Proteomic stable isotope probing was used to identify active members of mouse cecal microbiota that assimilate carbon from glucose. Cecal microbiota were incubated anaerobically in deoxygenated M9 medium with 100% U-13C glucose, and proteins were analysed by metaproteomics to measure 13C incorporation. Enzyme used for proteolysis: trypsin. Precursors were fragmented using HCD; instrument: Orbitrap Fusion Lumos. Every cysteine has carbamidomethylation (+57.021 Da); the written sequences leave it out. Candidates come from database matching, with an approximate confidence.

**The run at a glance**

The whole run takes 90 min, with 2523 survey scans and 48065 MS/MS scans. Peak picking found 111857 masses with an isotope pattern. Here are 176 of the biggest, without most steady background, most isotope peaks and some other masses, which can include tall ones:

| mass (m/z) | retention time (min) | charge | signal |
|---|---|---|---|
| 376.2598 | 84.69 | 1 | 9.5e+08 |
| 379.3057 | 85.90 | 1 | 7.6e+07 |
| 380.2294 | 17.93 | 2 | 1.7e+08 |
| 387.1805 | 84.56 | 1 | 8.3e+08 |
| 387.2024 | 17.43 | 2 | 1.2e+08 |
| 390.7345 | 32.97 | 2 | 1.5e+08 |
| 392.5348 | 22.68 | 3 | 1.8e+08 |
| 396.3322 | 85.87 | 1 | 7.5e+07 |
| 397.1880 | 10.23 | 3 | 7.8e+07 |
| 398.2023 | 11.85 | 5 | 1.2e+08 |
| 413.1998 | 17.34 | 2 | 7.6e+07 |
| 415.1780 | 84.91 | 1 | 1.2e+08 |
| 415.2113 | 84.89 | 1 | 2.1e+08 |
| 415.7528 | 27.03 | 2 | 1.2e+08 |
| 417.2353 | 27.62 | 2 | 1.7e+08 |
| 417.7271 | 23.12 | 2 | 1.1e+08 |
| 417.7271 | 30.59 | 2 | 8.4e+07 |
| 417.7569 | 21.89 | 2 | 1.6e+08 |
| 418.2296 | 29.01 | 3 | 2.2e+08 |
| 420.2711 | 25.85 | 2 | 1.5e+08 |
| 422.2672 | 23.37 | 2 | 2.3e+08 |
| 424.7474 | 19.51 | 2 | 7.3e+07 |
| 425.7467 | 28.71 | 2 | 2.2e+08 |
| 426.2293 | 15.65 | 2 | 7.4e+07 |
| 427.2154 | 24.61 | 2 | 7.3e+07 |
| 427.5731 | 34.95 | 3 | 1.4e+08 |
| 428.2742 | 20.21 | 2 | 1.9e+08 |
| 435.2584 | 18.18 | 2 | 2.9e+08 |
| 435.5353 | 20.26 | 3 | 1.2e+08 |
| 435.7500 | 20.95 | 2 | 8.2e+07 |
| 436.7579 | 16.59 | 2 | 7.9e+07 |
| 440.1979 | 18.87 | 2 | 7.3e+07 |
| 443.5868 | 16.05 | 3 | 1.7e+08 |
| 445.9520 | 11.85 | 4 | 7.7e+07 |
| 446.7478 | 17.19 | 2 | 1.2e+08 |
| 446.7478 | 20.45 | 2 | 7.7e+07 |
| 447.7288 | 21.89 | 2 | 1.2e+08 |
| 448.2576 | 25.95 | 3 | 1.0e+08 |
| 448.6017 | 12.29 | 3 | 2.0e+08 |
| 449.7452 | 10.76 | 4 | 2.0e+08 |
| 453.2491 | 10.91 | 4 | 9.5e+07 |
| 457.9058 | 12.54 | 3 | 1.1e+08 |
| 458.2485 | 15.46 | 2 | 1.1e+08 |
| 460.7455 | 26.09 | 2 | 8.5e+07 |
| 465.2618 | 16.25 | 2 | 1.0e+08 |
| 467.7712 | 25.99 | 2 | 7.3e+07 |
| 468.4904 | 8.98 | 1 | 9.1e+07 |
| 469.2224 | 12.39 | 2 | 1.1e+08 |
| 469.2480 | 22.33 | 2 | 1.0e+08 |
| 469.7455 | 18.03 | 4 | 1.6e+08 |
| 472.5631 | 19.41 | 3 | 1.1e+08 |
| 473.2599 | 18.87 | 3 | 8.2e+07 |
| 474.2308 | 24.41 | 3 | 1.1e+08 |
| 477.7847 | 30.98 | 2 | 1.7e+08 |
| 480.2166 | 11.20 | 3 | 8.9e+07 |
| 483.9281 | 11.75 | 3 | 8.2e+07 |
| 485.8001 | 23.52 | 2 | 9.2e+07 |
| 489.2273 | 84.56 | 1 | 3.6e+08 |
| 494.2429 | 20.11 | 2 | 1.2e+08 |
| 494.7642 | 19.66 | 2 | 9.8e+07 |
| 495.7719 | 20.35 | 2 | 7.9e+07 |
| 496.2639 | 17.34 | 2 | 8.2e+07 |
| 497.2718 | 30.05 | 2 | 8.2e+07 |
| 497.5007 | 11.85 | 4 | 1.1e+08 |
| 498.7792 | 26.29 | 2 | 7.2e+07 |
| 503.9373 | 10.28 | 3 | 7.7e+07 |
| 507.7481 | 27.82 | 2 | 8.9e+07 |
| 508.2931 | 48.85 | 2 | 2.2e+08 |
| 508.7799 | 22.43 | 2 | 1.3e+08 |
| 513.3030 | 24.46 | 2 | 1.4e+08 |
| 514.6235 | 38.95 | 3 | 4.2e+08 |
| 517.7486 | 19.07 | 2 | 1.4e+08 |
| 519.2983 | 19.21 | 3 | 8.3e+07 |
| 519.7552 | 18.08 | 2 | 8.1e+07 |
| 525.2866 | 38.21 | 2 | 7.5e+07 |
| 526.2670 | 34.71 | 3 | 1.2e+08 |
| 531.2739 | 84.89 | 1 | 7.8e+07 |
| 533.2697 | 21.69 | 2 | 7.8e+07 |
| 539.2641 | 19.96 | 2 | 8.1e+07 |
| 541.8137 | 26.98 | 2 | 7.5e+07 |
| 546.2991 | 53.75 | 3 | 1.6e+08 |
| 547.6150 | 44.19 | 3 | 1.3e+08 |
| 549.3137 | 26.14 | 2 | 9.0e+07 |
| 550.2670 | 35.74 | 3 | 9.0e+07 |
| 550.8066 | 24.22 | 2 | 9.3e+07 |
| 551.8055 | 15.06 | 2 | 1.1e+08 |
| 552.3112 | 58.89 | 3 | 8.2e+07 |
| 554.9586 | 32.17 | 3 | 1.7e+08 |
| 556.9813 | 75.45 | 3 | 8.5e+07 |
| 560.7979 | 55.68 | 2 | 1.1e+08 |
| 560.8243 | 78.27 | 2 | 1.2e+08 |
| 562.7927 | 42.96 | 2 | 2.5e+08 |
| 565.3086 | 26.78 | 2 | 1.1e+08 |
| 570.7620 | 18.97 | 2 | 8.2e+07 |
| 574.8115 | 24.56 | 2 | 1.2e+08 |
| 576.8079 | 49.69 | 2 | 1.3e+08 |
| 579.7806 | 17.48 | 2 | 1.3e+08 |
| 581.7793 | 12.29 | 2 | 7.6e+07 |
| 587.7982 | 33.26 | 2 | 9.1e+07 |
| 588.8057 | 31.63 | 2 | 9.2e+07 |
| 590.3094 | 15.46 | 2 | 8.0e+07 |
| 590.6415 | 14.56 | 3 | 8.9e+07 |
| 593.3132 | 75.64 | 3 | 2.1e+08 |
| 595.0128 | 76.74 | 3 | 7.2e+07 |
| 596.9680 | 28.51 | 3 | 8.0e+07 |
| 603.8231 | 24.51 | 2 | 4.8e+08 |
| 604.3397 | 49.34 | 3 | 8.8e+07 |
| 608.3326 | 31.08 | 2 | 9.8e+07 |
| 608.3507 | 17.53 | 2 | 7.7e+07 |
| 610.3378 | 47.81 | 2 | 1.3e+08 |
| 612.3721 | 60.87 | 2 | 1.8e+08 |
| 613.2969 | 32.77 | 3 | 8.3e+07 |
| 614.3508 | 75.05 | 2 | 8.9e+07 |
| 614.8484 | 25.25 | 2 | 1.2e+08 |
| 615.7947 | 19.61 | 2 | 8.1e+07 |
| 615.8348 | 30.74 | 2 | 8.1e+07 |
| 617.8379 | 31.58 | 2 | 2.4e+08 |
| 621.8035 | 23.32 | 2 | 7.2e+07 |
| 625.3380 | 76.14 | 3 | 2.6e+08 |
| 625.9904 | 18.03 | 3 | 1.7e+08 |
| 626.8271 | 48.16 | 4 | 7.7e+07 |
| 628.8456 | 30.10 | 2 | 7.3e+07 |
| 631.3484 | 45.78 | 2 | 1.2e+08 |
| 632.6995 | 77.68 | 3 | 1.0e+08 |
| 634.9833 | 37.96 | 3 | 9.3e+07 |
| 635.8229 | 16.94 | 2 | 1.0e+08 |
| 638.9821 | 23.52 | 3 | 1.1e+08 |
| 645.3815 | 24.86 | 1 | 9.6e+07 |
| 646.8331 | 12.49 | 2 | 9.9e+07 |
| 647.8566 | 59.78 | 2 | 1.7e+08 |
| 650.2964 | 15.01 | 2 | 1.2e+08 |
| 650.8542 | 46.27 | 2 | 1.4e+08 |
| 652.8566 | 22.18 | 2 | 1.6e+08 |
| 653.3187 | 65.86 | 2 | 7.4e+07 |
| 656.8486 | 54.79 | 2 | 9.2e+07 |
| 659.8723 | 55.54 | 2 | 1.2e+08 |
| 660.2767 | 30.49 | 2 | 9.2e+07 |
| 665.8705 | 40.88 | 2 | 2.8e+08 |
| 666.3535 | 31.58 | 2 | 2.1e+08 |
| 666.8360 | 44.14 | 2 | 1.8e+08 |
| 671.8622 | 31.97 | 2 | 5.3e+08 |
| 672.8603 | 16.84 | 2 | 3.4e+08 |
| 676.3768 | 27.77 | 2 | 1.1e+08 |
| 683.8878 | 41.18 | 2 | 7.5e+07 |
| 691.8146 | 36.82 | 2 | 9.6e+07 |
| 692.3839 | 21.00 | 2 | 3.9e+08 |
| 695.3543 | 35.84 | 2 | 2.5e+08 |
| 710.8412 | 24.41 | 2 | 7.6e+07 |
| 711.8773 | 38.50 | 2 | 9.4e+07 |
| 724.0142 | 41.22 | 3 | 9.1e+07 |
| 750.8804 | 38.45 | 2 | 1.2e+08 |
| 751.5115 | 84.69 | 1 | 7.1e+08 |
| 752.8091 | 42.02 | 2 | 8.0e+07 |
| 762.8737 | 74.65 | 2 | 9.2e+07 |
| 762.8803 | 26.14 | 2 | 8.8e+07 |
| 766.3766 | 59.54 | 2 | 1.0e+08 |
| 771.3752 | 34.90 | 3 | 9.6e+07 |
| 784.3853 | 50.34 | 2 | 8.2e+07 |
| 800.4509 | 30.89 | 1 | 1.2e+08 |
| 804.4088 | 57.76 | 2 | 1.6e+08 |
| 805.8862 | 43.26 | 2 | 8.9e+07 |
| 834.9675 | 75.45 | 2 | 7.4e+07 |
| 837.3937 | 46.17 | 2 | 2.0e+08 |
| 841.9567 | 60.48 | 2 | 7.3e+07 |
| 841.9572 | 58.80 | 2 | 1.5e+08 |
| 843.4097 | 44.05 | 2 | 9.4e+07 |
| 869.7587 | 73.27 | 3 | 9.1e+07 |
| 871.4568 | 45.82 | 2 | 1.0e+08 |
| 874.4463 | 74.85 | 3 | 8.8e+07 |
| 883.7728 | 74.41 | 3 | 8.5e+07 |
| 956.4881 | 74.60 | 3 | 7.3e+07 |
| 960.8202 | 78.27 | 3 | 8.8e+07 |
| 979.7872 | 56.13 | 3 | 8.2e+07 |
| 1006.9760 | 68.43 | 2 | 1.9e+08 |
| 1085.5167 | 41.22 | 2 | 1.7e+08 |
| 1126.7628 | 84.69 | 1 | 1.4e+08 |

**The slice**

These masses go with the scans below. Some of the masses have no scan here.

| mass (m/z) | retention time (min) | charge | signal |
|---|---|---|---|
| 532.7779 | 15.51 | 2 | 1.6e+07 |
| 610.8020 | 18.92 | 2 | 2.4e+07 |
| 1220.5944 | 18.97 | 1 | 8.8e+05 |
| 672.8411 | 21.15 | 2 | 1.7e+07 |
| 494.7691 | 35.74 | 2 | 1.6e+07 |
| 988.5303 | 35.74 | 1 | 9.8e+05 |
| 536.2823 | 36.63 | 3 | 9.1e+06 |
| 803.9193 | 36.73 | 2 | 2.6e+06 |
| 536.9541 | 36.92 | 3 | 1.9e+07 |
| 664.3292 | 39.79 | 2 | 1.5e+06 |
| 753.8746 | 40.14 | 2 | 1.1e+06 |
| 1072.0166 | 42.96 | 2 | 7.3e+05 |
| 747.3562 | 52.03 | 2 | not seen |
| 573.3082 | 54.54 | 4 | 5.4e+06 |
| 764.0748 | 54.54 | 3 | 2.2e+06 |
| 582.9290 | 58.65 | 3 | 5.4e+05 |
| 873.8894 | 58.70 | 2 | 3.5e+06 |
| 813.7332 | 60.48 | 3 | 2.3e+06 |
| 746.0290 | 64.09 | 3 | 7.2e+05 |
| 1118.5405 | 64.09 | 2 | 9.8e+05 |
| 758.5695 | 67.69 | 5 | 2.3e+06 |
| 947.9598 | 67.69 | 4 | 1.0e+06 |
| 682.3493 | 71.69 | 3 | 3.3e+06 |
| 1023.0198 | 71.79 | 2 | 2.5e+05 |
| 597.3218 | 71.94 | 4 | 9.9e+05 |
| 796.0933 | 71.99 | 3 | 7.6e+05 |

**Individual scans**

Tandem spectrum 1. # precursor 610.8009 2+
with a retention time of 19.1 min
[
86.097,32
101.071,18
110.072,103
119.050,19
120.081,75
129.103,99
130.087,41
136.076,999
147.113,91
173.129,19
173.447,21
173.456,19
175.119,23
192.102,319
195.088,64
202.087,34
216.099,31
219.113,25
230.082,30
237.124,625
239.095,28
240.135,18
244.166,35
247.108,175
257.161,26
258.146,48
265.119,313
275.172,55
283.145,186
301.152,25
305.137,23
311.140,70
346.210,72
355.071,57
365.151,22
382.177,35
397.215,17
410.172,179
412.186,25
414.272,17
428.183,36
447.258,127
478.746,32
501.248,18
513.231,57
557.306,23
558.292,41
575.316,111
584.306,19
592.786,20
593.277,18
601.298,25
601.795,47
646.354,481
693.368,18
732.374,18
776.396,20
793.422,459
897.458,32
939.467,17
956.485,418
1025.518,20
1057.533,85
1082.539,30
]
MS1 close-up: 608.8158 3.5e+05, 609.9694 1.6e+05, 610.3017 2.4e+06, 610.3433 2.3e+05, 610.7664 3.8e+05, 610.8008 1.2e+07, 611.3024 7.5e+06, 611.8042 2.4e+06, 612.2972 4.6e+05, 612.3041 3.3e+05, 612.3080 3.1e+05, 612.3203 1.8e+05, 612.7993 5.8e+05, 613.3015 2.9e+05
Top candidate: YTYFAQTAQK (prob. 99%)
Fragment matches: imm(Q) = 101.071 | imm(F) = 120.081 | y1-H2O = 129.103 | y1-NH3 = 130.087 | imm(Y) = 136.076 | y1 = 147.113 | internal-FA = 219.113 | a2 = 237.124 | b2-H2O = 247.108 | y2-H2O = 257.161 | y2-NH3 = 258.146 | b2 = 265.119 | y2 = 275.172 | internal-YF-CO = 283.145 | internal-AQT = 301.152 | internal-YF = 311.140 | y3 = 346.210 | internal-YFA = 382.177 | y7^2 = 397.215 | b3-H2O = 410.172 | internal-TYF = 412.186 | b3 = 428.183 | y4 = 447.258 | y8^2 = 478.746 | y5-H2O = 557.306 | y5-NH3 = 558.292 | y5 = 575.316 | precursor-H2O^2 = 601.795 | y6 = 646.354 | y7-NH3 = 776.396 | y7 = 793.422 | y8-NH3 = 939.467 | y8 = 956.485 | y9 = 1057.533
Probably mixed in: HGQGFAGLYNR, 2+, precursor 610.30. Ions: y1 = 175.119 | b2 = 195.088 | y6 = 693.368 | y8 = 897.458 | y9 = 1025.518 | y10 = 1082.539

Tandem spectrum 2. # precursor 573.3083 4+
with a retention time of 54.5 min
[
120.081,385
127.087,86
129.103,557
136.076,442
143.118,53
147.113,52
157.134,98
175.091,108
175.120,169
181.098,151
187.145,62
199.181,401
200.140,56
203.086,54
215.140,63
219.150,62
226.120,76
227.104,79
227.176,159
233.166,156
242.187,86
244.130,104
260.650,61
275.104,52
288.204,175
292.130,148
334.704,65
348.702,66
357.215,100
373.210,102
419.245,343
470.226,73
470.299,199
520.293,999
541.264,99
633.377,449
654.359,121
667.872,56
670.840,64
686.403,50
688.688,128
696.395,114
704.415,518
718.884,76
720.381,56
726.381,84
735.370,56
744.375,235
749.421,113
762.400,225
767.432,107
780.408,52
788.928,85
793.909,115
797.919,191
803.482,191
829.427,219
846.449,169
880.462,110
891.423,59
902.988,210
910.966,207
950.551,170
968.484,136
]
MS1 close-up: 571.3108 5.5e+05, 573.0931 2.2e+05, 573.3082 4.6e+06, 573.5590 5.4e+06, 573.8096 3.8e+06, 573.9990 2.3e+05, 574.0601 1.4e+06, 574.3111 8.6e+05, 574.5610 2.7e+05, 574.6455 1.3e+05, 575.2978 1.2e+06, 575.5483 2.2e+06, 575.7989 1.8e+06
Top candidate: ILKDPEASENDKFVALTMLR (prob. 99%)
Fragment matches: imm(F) = 120.081 | y1 = 175.120 | internal-LT-CO = 187.145 | a2 = 199.181 | internal-LT = 215.140 | internal-PE = 227.104 | b2 = 227.176 | internal-LK = 242.187 | internal-KD = 244.130 | y4^2 = 260.650 | y2 = 288.204 | b6^2 = 348.702 | internal-LKD = 357.215 | y3 = 419.245 | internal-KDPE = 470.226 | b4 = 470.299 | y4 = 520.293 | y5 = 633.377 | y11^2 = 654.359 | b12^2 = 670.840 | y6-H2O = 686.403 | y18^3 = 688.688 | b6 = 696.395 | y6 = 704.415 | y12^2 = 718.884 | y19^3 = 726.381 | b13-H2O^2 = 735.370 | b13^2 = 744.375 | b7-H2O = 749.421 | y13^2 = 762.400 | b7 = 767.432 | b14^2 = 793.909 | y14^2 = 797.919 | y7 = 803.482 | b15^2 = 829.427 | y16^2 = 910.966 | y8 = 950.551 | y17^2 = 968.484

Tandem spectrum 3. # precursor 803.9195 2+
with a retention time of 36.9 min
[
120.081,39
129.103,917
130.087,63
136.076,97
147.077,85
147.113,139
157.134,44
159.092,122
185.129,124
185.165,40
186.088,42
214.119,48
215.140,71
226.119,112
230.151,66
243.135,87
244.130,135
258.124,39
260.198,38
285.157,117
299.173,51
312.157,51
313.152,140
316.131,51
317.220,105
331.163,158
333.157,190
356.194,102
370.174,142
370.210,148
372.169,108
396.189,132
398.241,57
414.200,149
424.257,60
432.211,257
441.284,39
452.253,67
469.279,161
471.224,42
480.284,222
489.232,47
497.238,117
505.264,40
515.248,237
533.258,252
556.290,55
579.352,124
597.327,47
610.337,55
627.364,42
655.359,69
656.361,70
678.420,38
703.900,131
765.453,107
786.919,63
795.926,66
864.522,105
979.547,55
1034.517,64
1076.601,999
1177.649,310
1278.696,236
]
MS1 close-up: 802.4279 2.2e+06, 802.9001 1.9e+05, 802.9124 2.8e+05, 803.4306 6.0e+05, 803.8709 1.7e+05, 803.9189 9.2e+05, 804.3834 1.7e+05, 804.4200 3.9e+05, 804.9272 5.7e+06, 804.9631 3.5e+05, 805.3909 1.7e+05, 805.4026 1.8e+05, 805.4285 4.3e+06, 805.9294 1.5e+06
Top candidate: TKLETPEQFESGLK (prob. 90%)
Fragment matches: imm(F) = 120.081 | y1-H2O = 129.103 | y1-NH3 = 130.087 | y1 = 147.113 | b2 = 230.151 | y2 = 260.198 | y3 = 317.220 | y9 = 1034.517

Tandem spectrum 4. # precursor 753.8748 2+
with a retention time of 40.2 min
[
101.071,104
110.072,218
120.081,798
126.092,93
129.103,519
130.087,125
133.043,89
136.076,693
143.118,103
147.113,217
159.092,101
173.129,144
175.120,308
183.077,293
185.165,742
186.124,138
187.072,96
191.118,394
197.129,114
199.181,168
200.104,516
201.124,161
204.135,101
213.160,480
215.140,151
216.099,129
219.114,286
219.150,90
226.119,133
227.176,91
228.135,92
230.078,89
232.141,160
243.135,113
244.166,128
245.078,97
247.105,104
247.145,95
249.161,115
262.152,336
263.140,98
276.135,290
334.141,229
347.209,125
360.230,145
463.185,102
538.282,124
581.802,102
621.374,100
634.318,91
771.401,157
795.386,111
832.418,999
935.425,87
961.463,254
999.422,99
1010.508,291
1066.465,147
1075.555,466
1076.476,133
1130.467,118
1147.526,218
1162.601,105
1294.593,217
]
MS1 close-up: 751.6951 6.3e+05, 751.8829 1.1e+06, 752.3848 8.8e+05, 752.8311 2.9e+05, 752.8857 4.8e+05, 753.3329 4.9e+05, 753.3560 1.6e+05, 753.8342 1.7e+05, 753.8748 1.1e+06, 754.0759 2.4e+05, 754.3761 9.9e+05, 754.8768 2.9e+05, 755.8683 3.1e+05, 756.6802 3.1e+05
Top candidate: IVFADEPTGSLDSR (prob. 99%)
Fragment matches: imm(F) = 120.081 | y1 = 175.120 | a2 = 185.165 | b2 = 213.160 | y2 = 262.152 | internal-FAD = 334.141 | b3 = 360.230 | internal-FADE = 463.185 | y6 = 634.318 | y8 = 832.418 | y9 = 961.463 | y11 = 1147.526 | y12 = 1294.593

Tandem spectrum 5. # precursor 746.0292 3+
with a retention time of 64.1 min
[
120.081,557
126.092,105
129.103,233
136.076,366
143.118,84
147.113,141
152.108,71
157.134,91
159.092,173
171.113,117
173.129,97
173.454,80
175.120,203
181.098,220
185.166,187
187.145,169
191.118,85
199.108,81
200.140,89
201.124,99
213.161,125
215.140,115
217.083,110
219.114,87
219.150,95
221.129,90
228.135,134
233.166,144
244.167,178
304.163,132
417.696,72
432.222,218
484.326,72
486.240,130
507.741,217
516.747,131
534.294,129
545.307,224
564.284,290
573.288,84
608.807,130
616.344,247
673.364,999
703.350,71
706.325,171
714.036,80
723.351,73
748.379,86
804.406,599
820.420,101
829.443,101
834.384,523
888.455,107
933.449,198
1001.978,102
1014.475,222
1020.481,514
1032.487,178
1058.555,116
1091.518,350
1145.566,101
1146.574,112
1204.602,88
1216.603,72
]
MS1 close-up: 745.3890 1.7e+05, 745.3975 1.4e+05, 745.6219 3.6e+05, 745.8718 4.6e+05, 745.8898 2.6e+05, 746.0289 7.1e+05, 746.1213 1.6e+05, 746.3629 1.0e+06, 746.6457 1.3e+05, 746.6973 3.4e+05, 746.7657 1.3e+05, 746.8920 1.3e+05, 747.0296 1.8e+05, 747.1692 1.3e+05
Top candidate: MPSAVGYQPTLASEMGALQER (prob. 95%)
Fragment matches: imm(Y) = 136.076 | internal-AV-CO = 143.118 | internal-AV = 171.113 | y1 = 175.120 | internal-PT-H2O = 181.098 | internal-TL-CO = 187.145 | internal-PT = 199.108 | internal-TL = 215.140 | internal-SE = 217.083 | internal-AVG = 228.135 | y2 = 304.163 | y3 = 432.222 | b5 = 486.240 | y4 = 545.307 | y5 = 616.344 | y6 = 673.364 | b7 = 706.325 | y7 = 804.406 | b8 = 834.384 | y8 = 933.449 | b10-H2O = 1014.475 | y9 = 1020.481 | b10 = 1032.487 | y10 = 1091.518 | b11 = 1145.566 | b11 M+1 = 1146.574 | y11 = 1204.602 | b12 = 1216.603

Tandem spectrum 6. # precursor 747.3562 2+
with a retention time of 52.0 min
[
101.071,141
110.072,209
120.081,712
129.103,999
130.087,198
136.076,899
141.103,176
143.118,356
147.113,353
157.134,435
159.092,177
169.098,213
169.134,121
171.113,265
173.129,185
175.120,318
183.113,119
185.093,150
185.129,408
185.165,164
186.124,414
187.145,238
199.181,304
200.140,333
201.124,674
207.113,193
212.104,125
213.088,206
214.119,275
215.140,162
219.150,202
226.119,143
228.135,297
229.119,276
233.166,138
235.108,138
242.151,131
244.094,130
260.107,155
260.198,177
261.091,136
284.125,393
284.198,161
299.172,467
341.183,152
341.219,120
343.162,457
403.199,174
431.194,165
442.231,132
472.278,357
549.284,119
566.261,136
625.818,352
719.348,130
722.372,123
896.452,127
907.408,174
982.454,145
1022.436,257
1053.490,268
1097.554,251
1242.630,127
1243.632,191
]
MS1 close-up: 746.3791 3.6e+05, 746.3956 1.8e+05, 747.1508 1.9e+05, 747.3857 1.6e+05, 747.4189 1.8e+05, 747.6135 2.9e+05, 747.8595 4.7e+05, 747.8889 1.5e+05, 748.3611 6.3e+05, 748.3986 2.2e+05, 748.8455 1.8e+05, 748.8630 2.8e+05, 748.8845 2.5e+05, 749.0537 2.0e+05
Top candidate: AVTSIDGMTADWAR (prob. 90%)
Fragment matches: a2 = 143.118 | imm(W) = 159.092 | b2 = 171.113 | y1 = 175.120 | b4-H2O = 341.183 | b5 = 472.278 | y6 = 719.348 | y8 = 907.408 | y9 = 1022.436
Probably mixed in: DINVAMESYPDLK, 2+, precursor 747.86. Ions: y1 = 147.113 | b2 = 229.119 | y2 = 260.198 | b3 = 343.162 | b4 = 442.231 | y6 = 722.372 | y8 = 982.454 | y9 = 1053.490

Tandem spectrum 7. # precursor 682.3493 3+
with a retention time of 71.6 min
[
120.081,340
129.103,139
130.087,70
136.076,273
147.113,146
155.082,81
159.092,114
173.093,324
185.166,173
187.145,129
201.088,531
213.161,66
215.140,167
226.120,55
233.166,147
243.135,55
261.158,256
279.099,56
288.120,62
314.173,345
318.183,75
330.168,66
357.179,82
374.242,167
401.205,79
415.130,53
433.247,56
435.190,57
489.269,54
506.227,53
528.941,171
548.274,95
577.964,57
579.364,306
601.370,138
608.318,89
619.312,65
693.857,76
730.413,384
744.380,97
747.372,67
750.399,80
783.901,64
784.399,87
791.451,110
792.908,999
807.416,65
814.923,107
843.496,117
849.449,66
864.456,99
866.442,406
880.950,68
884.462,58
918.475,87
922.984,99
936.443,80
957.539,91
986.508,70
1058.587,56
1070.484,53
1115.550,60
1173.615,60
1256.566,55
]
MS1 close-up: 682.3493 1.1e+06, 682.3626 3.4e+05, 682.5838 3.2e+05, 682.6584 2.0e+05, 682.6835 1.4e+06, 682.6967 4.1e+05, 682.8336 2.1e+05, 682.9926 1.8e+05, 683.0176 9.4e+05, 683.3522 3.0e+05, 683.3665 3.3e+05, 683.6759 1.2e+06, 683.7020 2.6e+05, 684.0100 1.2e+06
Top candidate: AEIFPTSALEHFNVDNLK (prob. 99%)
Fragment matches: imm(F) = 120.081 | y1-H2O = 129.103 | y1-NH3 = 130.087 | y1 = 147.113 | a2 = 173.093 | b2 = 201.088 | internal-EI-CO = 215.140 | internal-EI = 243.135 | b3 = 314.173 | internal-PTSA = 357.179 | y3 = 374.242 | internal-SALE = 401.205 | y4 = 489.269 | y15^3 = 577.964 | y12^2 = 693.857 | y13^2 = 744.380 | y14-H2O^2 = 783.901 | y14-NH3^2 = 784.399 | y14^2 = 792.908 | y7 = 849.449 | y15^2 = 866.442 | y16^2 = 922.984 | y8 = 986.508 | y9 = 1115.550

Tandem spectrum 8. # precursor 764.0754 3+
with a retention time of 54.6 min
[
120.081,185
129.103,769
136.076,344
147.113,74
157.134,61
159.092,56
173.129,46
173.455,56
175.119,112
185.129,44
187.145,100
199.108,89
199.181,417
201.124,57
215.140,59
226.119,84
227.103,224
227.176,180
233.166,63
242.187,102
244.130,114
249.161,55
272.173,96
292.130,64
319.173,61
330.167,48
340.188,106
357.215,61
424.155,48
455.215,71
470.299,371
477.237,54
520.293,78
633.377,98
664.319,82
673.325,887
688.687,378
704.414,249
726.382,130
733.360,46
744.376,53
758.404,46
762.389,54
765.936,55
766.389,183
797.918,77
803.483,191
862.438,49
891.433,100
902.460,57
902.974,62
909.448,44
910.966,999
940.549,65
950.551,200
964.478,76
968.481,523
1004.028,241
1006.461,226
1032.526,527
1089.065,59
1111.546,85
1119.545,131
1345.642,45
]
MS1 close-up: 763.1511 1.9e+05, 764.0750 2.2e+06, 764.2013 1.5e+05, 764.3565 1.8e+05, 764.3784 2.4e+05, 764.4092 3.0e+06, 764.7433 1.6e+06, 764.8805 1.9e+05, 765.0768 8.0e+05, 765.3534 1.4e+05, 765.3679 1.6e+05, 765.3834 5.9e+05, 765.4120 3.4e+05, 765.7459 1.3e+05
The same neutral mass as scan 2, at another charge and at about the same time. The peaks in common include scan 2's y6, y7, y8, y14^2, y16^2, y17^2, y18^3 and y19^3.
Top candidate: ILKDPEASENDKFVALTMLR (prob. 99%)
Fragment matches: imm(F) = 120.081 | internal-AL-CO = 157.134 | y1 = 175.119 | internal-AL = 185.129 | internal-LT-CO = 187.145 | internal-PE-CO = 199.108 | a2 = 199.181 | internal-LT = 215.140 | internal-PE = 227.103 | b2 = 227.176 | internal-LK = 242.187 | internal-KD = 244.130 | b6-NH3^2 = 340.188 | internal-LKD = 357.215 | b4 = 470.299 | y4 = 520.293 | y5 = 633.377 | y18^3 = 688.687 | y6 = 704.414 | y19^3 = 726.382 | b13^2 = 744.376 | precursor-NH3^3 = 758.404 | y14^2 = 797.918 | y7 = 803.483 | y15^2 = 862.438 | y16-NH3^2 = 902.460 | y16^2 = 910.966 | y8 = 950.551 | y17^2 = 968.481 | y18^2 = 1032.526 | y19^2 = 1089.065

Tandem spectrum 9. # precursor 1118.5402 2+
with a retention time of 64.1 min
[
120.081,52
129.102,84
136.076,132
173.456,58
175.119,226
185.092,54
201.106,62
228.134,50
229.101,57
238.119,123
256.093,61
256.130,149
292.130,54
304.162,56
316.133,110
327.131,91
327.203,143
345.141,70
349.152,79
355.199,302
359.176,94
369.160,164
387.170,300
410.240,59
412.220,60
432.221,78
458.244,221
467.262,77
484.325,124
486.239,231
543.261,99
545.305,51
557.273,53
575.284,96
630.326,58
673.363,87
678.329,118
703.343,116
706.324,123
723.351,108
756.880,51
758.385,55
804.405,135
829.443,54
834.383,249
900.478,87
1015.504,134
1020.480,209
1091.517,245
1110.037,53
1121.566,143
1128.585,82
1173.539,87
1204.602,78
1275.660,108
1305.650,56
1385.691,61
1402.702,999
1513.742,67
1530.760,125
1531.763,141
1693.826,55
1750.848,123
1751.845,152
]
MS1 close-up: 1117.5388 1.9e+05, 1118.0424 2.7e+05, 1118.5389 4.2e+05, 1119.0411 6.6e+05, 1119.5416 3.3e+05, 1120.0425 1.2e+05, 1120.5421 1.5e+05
Same neutral mass as scan 5, in a different charge state and at about the same time. The peaks in common include that scan's y2, y3, y4, y6, y7, y9, y10 and y11.
Top candidate: MPSAVGYQPTLASEMGALQER (prob. 99%)
Fragment matches: imm(Y) = 136.076 | y1 = 175.119 | internal-PS = 185.092 | a2 = 201.106 | internal-AVG = 228.134 | b2 = 229.101 | internal-PSA-H2O = 238.119 | internal-PSA = 256.130 | internal-YQ = 292.130 | y2 = 304.162 | b3 = 316.133 | internal-GYQ = 349.152 | internal-PSAV = 355.199 | a4 = 359.176 | b4-H2O = 369.160 | b4 = 387.170 | internal-PSAVG = 412.220 | y3 = 432.221 | a5 = 458.244 | b5 = 486.239 | b6 = 543.261 | y4 = 545.305 | internal-PSAVGY = 575.284 | y6 = 673.363 | a7 = 678.329 | b7 = 706.324 | y14-H2O^2 = 756.880 | y7 = 804.405 | b8 = 834.383 | y9 = 1020.480 | y10 = 1091.517 | precursor-NH3^2 = 1110.037 | y11 = 1204.602 | y12 = 1305.650 | y13 = 1402.702 | y14-NH3 = 1513.742 | y14 = 1530.760 | y14 M+1 = 1531.763 | y15 = 1693.826 | y16 = 1750.848 | y16 M+1 = 1751.845

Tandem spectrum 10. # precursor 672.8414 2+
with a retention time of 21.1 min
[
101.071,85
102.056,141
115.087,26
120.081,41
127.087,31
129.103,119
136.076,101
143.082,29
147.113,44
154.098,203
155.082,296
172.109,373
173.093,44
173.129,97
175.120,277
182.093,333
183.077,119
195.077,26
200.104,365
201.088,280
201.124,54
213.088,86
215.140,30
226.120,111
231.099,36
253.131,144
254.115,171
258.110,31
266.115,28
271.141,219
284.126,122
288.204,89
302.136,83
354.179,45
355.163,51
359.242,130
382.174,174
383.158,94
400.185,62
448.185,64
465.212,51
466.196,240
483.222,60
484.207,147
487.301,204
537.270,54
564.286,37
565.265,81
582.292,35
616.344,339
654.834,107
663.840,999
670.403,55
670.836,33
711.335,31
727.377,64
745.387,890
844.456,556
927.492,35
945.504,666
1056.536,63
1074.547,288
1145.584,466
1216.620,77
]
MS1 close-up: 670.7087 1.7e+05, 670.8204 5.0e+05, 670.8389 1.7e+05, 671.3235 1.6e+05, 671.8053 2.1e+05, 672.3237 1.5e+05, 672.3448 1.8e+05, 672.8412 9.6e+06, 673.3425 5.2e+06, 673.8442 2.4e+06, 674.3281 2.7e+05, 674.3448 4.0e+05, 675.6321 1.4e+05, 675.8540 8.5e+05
Top candidate: QAAETVEEQALR (prob. 99%)
Fragment matches: a1 = 101.071 | imm(E) = 102.056 | internal-AA-CO = 115.087 | internal-AA = 143.082 | a2 = 172.109 | internal-AE-CO = 173.093 | internal-TV-CO = 173.129 | y1 = 175.120 | b2-H2O = 182.093 | b2-NH3 = 183.077 | b2 = 200.104 | internal-AE = 201.088 | internal-TV = 201.124 | internal-ET-H2O = 213.088 | internal-ET = 231.099 | b3-H2O = 253.131 | b3-NH3 = 254.115 | internal-EQ = 258.110 | b3 = 271.141 | internal-AET-H2O = 284.126 | y2 = 288.204 | internal-AET = 302.136 | y3 = 359.242 | b4-H2O = 382.174 | b4-NH3 = 383.158 | b4 = 400.185 | b5-H2O = 483.222 | b5-NH3 = 484.207 | y4 = 487.301 | y10-H2O^2 = 564.286 | b6-H2O = 582.292 | y5 = 616.344 | precursor-H2O^2 = 663.840 | b7-H2O = 711.335 | y6-H2O = 727.377 | y6 = 745.387 | y7 = 844.456 | y8-H2O = 927.492 | y8 = 945.504 | y9-H2O = 1056.536 | y9 = 1074.547 | y10 = 1145.584 | y11 = 1216.620

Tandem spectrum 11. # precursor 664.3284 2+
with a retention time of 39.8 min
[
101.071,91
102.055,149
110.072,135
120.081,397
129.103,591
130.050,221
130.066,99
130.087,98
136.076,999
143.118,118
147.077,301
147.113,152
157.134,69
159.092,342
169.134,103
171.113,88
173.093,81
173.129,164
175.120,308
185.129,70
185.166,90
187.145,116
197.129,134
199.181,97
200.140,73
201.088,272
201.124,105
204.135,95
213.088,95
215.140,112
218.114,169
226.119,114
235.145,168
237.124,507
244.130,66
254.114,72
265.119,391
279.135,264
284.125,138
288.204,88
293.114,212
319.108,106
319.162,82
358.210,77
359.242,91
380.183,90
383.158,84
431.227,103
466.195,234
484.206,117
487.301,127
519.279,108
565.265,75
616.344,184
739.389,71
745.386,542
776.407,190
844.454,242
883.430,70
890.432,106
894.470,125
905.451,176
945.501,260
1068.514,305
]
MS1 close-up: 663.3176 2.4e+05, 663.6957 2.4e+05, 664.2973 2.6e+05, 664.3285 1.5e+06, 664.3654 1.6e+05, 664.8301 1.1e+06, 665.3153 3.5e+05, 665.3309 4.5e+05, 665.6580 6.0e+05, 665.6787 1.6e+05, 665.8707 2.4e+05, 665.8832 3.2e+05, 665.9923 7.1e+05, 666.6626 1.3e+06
Compared with scan 10, this peptide measures about 17.03 Da lighter. The peaks in common include that scan's y1, y2, y3, y4, y5, y6, y7 and y8. Shifted by that mass: that scan's b3 to 254.114, b4 to 383.158.
Top candidate: (pyro)-QAAETVEEQALR (prob. 99%)
Fragment matches: imm(Q) = 101.071 | imm(E) = 102.055 | y1 = 175.120 | a3 = 226.119 | b3 = 254.114 | y2 = 288.204 | y3 = 359.242 | b4 = 383.158 | b5-H2O = 466.195 | b5 = 484.206 | y4 = 487.301 | b6-H2O = 565.265 | y5 = 616.344 | y6 = 745.386 | y7 = 844.454 | y8 = 945.501

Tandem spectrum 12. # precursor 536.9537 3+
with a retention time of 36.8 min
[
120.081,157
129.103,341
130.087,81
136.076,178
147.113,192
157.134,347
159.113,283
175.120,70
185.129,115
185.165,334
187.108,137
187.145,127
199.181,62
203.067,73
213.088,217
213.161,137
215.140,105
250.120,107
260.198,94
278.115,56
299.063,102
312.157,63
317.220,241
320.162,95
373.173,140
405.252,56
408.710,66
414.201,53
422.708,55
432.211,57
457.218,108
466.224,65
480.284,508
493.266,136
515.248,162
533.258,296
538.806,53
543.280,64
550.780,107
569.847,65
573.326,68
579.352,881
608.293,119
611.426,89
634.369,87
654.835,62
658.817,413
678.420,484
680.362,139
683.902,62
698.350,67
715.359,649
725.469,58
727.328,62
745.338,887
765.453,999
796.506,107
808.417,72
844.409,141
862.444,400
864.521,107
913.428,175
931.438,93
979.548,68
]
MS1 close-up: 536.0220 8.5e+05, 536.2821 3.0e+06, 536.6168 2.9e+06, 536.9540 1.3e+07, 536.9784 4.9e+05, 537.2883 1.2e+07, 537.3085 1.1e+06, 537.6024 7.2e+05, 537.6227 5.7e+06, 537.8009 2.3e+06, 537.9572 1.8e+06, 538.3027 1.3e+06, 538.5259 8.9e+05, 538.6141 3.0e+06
Top candidate: TKLETPEQFESGLK via the M+2 peak (prob. 55%) or another sequence or form (prob. 45%)
Fragment matches: imm(F) = 120.081 | y1-H2O = 129.103 | y1-NH3 = 130.087 | y1 = 147.113 | y3^2 = 159.113 | y2 = 260.198 | y3 = 317.220 | b5 = 573.326 | y6 = 680.362 | y7 = 808.417

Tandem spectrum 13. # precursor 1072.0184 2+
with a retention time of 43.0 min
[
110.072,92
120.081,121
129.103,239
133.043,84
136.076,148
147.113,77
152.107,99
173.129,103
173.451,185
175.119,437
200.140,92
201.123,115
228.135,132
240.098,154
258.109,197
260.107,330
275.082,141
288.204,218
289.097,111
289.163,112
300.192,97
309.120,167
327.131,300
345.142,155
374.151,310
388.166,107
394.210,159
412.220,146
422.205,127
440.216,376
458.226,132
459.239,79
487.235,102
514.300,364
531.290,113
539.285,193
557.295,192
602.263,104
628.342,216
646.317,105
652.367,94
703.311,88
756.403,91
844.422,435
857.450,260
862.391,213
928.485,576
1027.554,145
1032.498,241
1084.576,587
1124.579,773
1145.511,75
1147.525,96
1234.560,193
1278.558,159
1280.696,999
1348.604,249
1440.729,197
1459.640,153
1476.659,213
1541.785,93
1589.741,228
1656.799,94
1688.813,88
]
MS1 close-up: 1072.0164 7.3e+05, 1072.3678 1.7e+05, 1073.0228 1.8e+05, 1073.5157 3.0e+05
Top candidate: VCNLDTCPVGVATQNPELR (prob. 99%)
Fragment matches: imm(C(cam)) = 133.043 | y1 = 175.119 | internal-GVA = 228.135 | b2 = 260.107 | y2 = 288.204 | b3 = 374.151 | internal-CNL = 388.166 | a4 = 459.239 | b4 = 487.235 | y4 = 514.300 | b5 = 602.263 | y5 = 628.342 | b6 = 703.311 | y6 = 756.403 | y7 = 857.450 | y8 = 928.485 | y9 = 1027.554 | y10 = 1084.576 | y12 = 1280.696 | y13 = 1440.729 | y14 = 1541.785 | y15 = 1656.799

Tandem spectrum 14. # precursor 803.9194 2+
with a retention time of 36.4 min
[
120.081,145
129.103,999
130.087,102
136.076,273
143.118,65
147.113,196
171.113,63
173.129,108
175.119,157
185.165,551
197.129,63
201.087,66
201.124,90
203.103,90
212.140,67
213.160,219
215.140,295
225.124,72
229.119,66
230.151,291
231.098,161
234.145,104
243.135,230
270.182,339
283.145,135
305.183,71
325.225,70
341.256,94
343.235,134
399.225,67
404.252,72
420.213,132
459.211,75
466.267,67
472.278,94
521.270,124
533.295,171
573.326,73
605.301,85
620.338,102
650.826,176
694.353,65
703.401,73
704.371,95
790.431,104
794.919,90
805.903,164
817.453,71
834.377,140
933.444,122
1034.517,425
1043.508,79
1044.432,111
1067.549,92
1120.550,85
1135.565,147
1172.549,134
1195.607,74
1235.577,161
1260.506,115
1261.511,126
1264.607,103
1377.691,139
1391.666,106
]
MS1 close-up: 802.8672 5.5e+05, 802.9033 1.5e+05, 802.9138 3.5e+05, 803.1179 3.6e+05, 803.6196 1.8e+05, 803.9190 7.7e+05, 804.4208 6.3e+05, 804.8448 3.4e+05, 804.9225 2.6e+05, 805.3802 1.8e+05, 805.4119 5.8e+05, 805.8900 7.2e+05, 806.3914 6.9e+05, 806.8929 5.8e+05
Same precursor as scan 3 and at about the same time. Shared peaks include scan 3's b2, y1 and y9.
Top candidate: TKLETPEQFESGLK (prob. 99%)
Fragment matches: imm(F) = 120.081 | y1-H2O = 129.103 | y1-NH3 = 130.087 | y1 = 147.113 | b2-H2O = 212.140 | b2 = 230.151 | b3-H2O = 325.225 | b3 = 343.235 | y4 = 404.252 | b4 = 472.278 | y5 = 533.295 | b5 = 573.326 | precursor-H2O^2 = 794.919 | y9 = 1034.517 | y10 = 1135.565 | y11 = 1264.607 | y12 = 1377.691

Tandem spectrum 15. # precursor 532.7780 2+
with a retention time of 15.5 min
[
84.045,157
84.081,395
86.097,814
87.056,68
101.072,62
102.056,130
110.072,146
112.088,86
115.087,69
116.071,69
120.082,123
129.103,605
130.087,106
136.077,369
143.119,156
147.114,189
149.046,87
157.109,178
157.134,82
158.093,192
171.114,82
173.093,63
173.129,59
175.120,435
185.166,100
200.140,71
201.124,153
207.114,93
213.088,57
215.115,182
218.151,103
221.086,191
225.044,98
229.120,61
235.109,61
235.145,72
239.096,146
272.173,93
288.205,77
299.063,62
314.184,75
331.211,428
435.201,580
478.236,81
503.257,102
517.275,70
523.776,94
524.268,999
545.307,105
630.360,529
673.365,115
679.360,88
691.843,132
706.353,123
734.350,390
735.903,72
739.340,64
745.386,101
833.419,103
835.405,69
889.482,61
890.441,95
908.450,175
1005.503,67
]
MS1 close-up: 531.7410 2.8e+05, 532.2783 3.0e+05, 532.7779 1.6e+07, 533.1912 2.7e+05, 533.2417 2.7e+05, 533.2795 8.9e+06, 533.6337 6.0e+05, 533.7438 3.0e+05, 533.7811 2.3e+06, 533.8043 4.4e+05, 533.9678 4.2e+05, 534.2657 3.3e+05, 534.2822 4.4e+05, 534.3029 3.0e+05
Top candidate: RYDLGEVGR (prob. 99%)
Fragment matches: imm(E-H2O) = 84.045 | imm(L/I) = 86.097 | imm(E) = 102.056 | imm(R-NH3) = 112.088 | imm(Y) = 136.077 | internal-LG-CO = 143.119 | y1-H2O = 157.109 | y1-NH3 = 158.093 | internal-LG = 171.114 | y1 = 175.120 | internal-DL-CO = 201.124 | y2-NH3 = 215.115 | internal-DL = 229.120 | y3-NH3 = 314.184 | y3 = 331.211 | b3 = 435.201 | y5 = 517.275 | precursor-H2O^2 = 523.776 | precursor-NH3^2 = 524.268 | y6 = 630.360 | a6 = 706.353 | b6 = 734.350 | y7 = 745.386 | b7 = 833.419 | b8 = 890.441 | y8 = 908.450

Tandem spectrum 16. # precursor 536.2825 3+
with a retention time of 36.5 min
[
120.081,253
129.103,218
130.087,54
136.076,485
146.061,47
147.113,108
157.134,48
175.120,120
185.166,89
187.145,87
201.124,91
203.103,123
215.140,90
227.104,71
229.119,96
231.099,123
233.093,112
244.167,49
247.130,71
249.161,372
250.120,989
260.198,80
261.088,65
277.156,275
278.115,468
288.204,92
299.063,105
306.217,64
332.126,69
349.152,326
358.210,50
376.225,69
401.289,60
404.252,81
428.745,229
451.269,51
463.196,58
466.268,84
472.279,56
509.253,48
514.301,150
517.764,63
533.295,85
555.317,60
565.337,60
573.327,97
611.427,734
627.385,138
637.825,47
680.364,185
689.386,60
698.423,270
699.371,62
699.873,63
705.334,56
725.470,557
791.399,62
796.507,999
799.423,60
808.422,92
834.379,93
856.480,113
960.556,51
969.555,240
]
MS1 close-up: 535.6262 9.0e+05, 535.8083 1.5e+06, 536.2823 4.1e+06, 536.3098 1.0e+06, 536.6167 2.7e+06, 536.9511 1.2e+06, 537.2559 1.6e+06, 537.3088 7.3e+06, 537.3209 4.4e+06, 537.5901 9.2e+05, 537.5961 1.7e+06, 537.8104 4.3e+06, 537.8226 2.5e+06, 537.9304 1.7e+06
The same neutral mass as scan 14, in a different charge state and at about the same time. The peaks in common include scan 14's b4, b5, y1, y4 and y5.
Top candidate: TKLETPEQFESGLK (prob. 90%)
Fragment matches: imm(F) = 120.081 | y1-H2O = 129.103 | y1-NH3 = 130.087 | y1 = 147.113 | y2 = 260.198 | y4 = 404.252 | b4 = 472.279 | y9-NH3^2 = 509.253 | y9^2 = 517.764 | y5 = 533.295 | b5-H2O = 555.317 | b5 = 573.327 | y6 = 680.364 | y7-NH3 = 791.399 | b7 = 799.423 | y7 = 808.422

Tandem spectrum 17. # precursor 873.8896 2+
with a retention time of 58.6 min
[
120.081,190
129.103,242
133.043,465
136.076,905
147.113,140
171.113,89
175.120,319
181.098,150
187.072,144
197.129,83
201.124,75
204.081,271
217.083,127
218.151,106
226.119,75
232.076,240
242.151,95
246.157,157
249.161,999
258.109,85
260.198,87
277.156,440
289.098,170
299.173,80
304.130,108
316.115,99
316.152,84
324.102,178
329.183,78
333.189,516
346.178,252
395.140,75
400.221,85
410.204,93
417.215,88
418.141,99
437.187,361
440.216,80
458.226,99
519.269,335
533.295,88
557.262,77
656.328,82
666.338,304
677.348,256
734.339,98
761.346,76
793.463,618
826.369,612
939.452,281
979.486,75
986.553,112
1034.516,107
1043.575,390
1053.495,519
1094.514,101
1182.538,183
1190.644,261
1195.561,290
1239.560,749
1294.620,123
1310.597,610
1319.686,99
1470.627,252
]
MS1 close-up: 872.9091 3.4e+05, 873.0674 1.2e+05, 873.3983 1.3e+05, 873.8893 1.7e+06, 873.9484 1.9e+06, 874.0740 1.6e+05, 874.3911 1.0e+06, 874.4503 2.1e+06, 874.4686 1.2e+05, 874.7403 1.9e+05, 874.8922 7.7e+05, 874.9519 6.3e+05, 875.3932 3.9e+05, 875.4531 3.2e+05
Top candidate: IYCAGENLCFWSAR (prob. 99%)
Fragment matches: imm(F) = 120.081 | imm(C(cam)) = 133.043 | imm(Y) = 136.076 | y1 = 175.120 | internal-GE = 187.072 | internal-CA-CO = 204.081 | internal-CA = 232.076 | y2 = 246.157 | a2 = 249.161 | internal-AGE = 258.109 | b2 = 277.156 | internal-CAG = 289.098 | internal-YC = 324.102 | y3 = 333.189 | internal-YCA = 395.140 | internal-CAGE = 418.141 | b3 = 437.187 | y4 = 519.269 | y5 = 666.338 | y6 = 826.369 | y7 = 939.452 | y8 = 1053.495 | y9 = 1182.538 | y10 = 1239.560 | y11 = 1310.597 | y12 = 1470.627

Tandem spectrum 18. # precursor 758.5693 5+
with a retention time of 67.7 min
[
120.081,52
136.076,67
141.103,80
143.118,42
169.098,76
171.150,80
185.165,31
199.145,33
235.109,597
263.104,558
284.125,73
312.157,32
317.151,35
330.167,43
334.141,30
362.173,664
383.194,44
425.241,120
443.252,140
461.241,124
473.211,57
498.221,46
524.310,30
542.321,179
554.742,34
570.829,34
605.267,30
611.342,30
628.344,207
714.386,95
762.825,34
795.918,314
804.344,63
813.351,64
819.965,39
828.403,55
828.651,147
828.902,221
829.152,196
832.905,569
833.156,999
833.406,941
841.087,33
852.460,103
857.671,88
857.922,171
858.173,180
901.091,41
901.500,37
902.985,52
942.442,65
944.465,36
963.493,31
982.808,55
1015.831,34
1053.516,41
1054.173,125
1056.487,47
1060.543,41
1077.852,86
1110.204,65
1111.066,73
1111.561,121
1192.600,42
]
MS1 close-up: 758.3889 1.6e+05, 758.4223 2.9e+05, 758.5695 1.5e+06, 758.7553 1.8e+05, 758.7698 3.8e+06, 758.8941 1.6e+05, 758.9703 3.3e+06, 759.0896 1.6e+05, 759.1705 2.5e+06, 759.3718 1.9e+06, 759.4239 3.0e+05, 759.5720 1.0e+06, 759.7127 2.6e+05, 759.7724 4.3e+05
Top candidate: DFVVPADVDYFHYTSNNTIYGTELRKDPEVGAR (prob. 99%)
Fragment matches: imm(F) = 120.081 | imm(Y) = 136.076 | a2 = 235.109 | b2 = 263.104 | internal-PAD = 284.125 | b3 = 362.173 | internal-VPAD = 383.194 | b4 = 461.241 | internal-PADVD = 498.221 | y10^2 = 570.829 | y6 = 628.344 | y13^2 = 714.386 | y14^2 = 795.918 | y22^3 = 841.087 | y15^2 = 852.460 | y16^2 = 902.985 | y24^3 = 944.465 | y25^3 = 982.808 | y26^3 = 1015.831 | y27^3 = 1054.173 | y19^2 = 1060.543 | y28^3 = 1077.852 | y29^3 = 1110.204 | y20^2 = 1111.066 | y20^2 M+1 = 1111.561 | y21^2 = 1192.600

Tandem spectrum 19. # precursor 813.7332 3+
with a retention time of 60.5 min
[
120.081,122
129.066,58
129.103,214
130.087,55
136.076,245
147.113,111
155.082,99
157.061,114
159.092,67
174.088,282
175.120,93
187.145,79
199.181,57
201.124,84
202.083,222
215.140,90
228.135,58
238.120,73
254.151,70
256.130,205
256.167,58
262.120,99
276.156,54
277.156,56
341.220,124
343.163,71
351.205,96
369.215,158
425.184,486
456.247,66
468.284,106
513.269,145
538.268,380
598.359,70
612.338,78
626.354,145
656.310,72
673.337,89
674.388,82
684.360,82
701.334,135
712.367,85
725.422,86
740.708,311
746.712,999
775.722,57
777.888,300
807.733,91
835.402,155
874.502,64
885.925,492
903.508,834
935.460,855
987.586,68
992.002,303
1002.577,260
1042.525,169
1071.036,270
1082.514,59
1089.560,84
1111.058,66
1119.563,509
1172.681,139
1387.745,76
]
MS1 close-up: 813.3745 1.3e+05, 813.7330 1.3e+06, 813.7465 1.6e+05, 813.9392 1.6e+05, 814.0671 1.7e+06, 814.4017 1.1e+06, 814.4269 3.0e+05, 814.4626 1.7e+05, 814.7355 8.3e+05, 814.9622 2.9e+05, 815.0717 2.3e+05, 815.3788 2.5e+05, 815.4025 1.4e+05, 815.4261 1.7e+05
Top candidate: unidentified

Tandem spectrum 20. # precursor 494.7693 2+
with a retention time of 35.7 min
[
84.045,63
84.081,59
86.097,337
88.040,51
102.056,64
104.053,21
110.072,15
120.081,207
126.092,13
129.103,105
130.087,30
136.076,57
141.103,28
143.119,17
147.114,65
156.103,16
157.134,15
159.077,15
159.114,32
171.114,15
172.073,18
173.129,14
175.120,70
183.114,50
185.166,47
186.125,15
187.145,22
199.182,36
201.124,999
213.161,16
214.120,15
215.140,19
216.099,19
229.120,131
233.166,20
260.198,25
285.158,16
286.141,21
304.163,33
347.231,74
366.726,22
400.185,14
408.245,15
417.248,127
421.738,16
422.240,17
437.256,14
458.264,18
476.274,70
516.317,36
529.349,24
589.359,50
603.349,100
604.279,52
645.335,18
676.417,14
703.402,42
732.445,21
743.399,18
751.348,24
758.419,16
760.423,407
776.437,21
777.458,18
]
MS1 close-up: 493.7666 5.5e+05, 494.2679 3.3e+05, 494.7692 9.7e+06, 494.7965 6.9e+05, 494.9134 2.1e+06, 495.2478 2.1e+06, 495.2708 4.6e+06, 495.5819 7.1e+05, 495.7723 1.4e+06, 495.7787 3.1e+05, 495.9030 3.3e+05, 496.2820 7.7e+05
Top candidate: DLGNIESLK (prob. 99%)
Fragment matches: imm(E-H2O) = 84.045 | imm(K-NH3) = 84.081 | imm(L/I) = 86.097 | a1 = 88.040 | imm(E) = 102.056 | y1-H2O = 129.103 | y1-NH3 = 130.087 | internal-LG-CO = 143.119 | y1 = 147.114 | internal-LG = 171.114 | internal-GN = 172.073 | a2 = 201.124 | b2 = 229.120 | y2 = 260.198 | internal-LGN = 285.158 | b3 = 286.141 | y3 = 347.231 | b4 = 400.185 | y8^2 = 437.256 | y4-H2O = 458.264 | y4 = 476.274 | y5 = 589.359 | y6 = 703.402 | y7-NH3 = 743.399 | y7 = 760.423

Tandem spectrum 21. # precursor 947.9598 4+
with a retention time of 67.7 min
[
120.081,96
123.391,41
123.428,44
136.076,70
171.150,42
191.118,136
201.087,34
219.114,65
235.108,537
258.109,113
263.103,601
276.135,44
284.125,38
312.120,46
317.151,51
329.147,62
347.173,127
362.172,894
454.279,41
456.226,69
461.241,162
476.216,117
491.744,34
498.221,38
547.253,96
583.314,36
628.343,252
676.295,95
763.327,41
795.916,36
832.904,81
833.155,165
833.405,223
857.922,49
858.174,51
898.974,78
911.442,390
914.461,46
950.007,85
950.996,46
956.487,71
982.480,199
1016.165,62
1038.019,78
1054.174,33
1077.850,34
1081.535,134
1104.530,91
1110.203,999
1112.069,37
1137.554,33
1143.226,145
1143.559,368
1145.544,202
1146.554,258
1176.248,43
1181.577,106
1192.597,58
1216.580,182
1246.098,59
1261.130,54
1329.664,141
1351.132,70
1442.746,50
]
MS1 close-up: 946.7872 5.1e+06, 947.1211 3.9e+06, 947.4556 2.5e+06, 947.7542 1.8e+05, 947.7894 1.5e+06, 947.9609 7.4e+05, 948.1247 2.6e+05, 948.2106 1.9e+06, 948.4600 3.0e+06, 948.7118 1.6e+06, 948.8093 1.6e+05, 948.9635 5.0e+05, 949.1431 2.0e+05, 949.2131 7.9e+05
The same neutral mass as scan 18, in a different charge state and at about the same time. The peaks in common include that scan's b3, b4, y6, y14^2, y21^2, y27^3, y28^3 and y29^3.
Top candidate: DFVVPADVDYFHYTSNNTIYGTELRKDPEVGAR (prob. 90%)
Fragment matches: imm(F) = 120.081 | imm(Y) = 136.076 | a2 = 235.108 | b2 = 263.103 | internal-PAD = 284.125 | b3 = 362.172 | b4 = 461.241 | internal-PADVD = 498.221 | y6 = 628.343 | y14^2 = 795.916 | y17-H2O^2 = 950.996 | b26^3 = 1016.165 | y27^3 = 1054.174 | y28^3 = 1077.850 | y29^3 = 1110.203 | y30^3 = 1143.226 | y30^3 M+1 = 1143.559 | y31^3 = 1176.248 | y21^2 = 1192.597 | y22^2 = 1261.130

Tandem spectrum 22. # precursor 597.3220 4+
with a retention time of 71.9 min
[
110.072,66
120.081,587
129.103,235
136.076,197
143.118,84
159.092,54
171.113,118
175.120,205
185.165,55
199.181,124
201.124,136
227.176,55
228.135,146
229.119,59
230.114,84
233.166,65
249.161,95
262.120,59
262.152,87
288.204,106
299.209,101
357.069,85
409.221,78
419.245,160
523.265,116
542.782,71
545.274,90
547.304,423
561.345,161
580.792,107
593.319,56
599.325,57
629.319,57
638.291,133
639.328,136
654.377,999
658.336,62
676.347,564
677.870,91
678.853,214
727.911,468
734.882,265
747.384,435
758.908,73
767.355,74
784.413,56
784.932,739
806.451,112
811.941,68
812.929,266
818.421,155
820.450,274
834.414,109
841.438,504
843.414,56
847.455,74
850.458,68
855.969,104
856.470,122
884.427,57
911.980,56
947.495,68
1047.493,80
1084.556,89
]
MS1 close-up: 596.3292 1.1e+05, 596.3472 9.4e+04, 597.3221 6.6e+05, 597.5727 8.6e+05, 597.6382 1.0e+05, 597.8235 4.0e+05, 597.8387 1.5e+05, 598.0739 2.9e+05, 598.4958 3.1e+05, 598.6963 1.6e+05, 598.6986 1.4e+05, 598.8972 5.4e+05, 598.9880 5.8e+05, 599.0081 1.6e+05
Top candidate: TIRPLRDGVIADFNAAEQMIR (prob. 99%)
Fragment matches: imm(F) = 120.081 | y1 = 175.120 | internal-FN = 262.120 | y2 = 288.204 | y3 = 419.245 | y4 = 547.304 | b10^2 = 561.345 | b12^2 = 654.377 | y5-H2O = 658.336 | y5 = 676.347 | b13^2 = 727.911 | y6 = 747.384 | b14^2 = 784.932 | b15-NH3^2 = 811.941 | y7 = 818.421 | b15^2 = 820.450 | b16-NH3^2 = 847.455 | b16^2 = 855.969 | b16^2 M+1 = 856.470 | b17-NH3^2 = 911.980

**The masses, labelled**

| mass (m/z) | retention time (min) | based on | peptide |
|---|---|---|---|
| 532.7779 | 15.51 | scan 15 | RYDLGEVGR |
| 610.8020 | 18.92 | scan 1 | YTYFAQTAQK |
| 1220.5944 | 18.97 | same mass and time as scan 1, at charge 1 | YTYFAQTAQK |
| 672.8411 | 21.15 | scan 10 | QAAETVEEQALR |
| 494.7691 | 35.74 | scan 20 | DLGNIESLK |
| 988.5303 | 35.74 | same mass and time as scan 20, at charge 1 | DLGNIESLK |
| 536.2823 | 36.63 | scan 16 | TKLETPEQFESGLK |
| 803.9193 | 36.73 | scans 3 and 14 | TKLETPEQFESGLK |
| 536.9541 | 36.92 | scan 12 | TKLETPEQFESGLK via the M+2 peak (uncertain) |
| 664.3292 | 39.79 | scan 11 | (pyro)-QAAETVEEQALR |
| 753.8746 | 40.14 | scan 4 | IVFADEPTGSLDSR |
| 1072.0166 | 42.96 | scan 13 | VCNLDTCPVGVATQNPELR |
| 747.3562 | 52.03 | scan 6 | AVTSIDGMTADWAR |
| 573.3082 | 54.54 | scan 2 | ILKDPEASENDKFVALTMLR |
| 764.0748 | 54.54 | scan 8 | ILKDPEASENDKFVALTMLR |
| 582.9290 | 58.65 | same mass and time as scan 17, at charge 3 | IYCAGENLCFWSAR |
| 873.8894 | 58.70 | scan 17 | IYCAGENLCFWSAR |
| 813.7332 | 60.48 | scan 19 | unknown |
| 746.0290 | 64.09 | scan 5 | MPSAVGYQPTLASEMGALQER |
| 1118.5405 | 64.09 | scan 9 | MPSAVGYQPTLASEMGALQER |
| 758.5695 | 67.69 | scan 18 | DFVVPADVDYFHYTSNNTIYGTELRKDPEVGAR |
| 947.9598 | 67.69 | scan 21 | DFVVPADVDYFHYTSNNTIYGTELRKDPEVGAR |
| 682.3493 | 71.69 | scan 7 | AEIFPTSALEHFNVDNLK |
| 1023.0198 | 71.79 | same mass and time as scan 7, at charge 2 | AEIFPTSALEHFNVDNLK |
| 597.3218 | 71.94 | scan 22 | TIRPLRDGVIADFNAAEQMIR |
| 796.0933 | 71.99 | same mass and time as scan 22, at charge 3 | TIRPLRDGVIADFNAAEQMIR |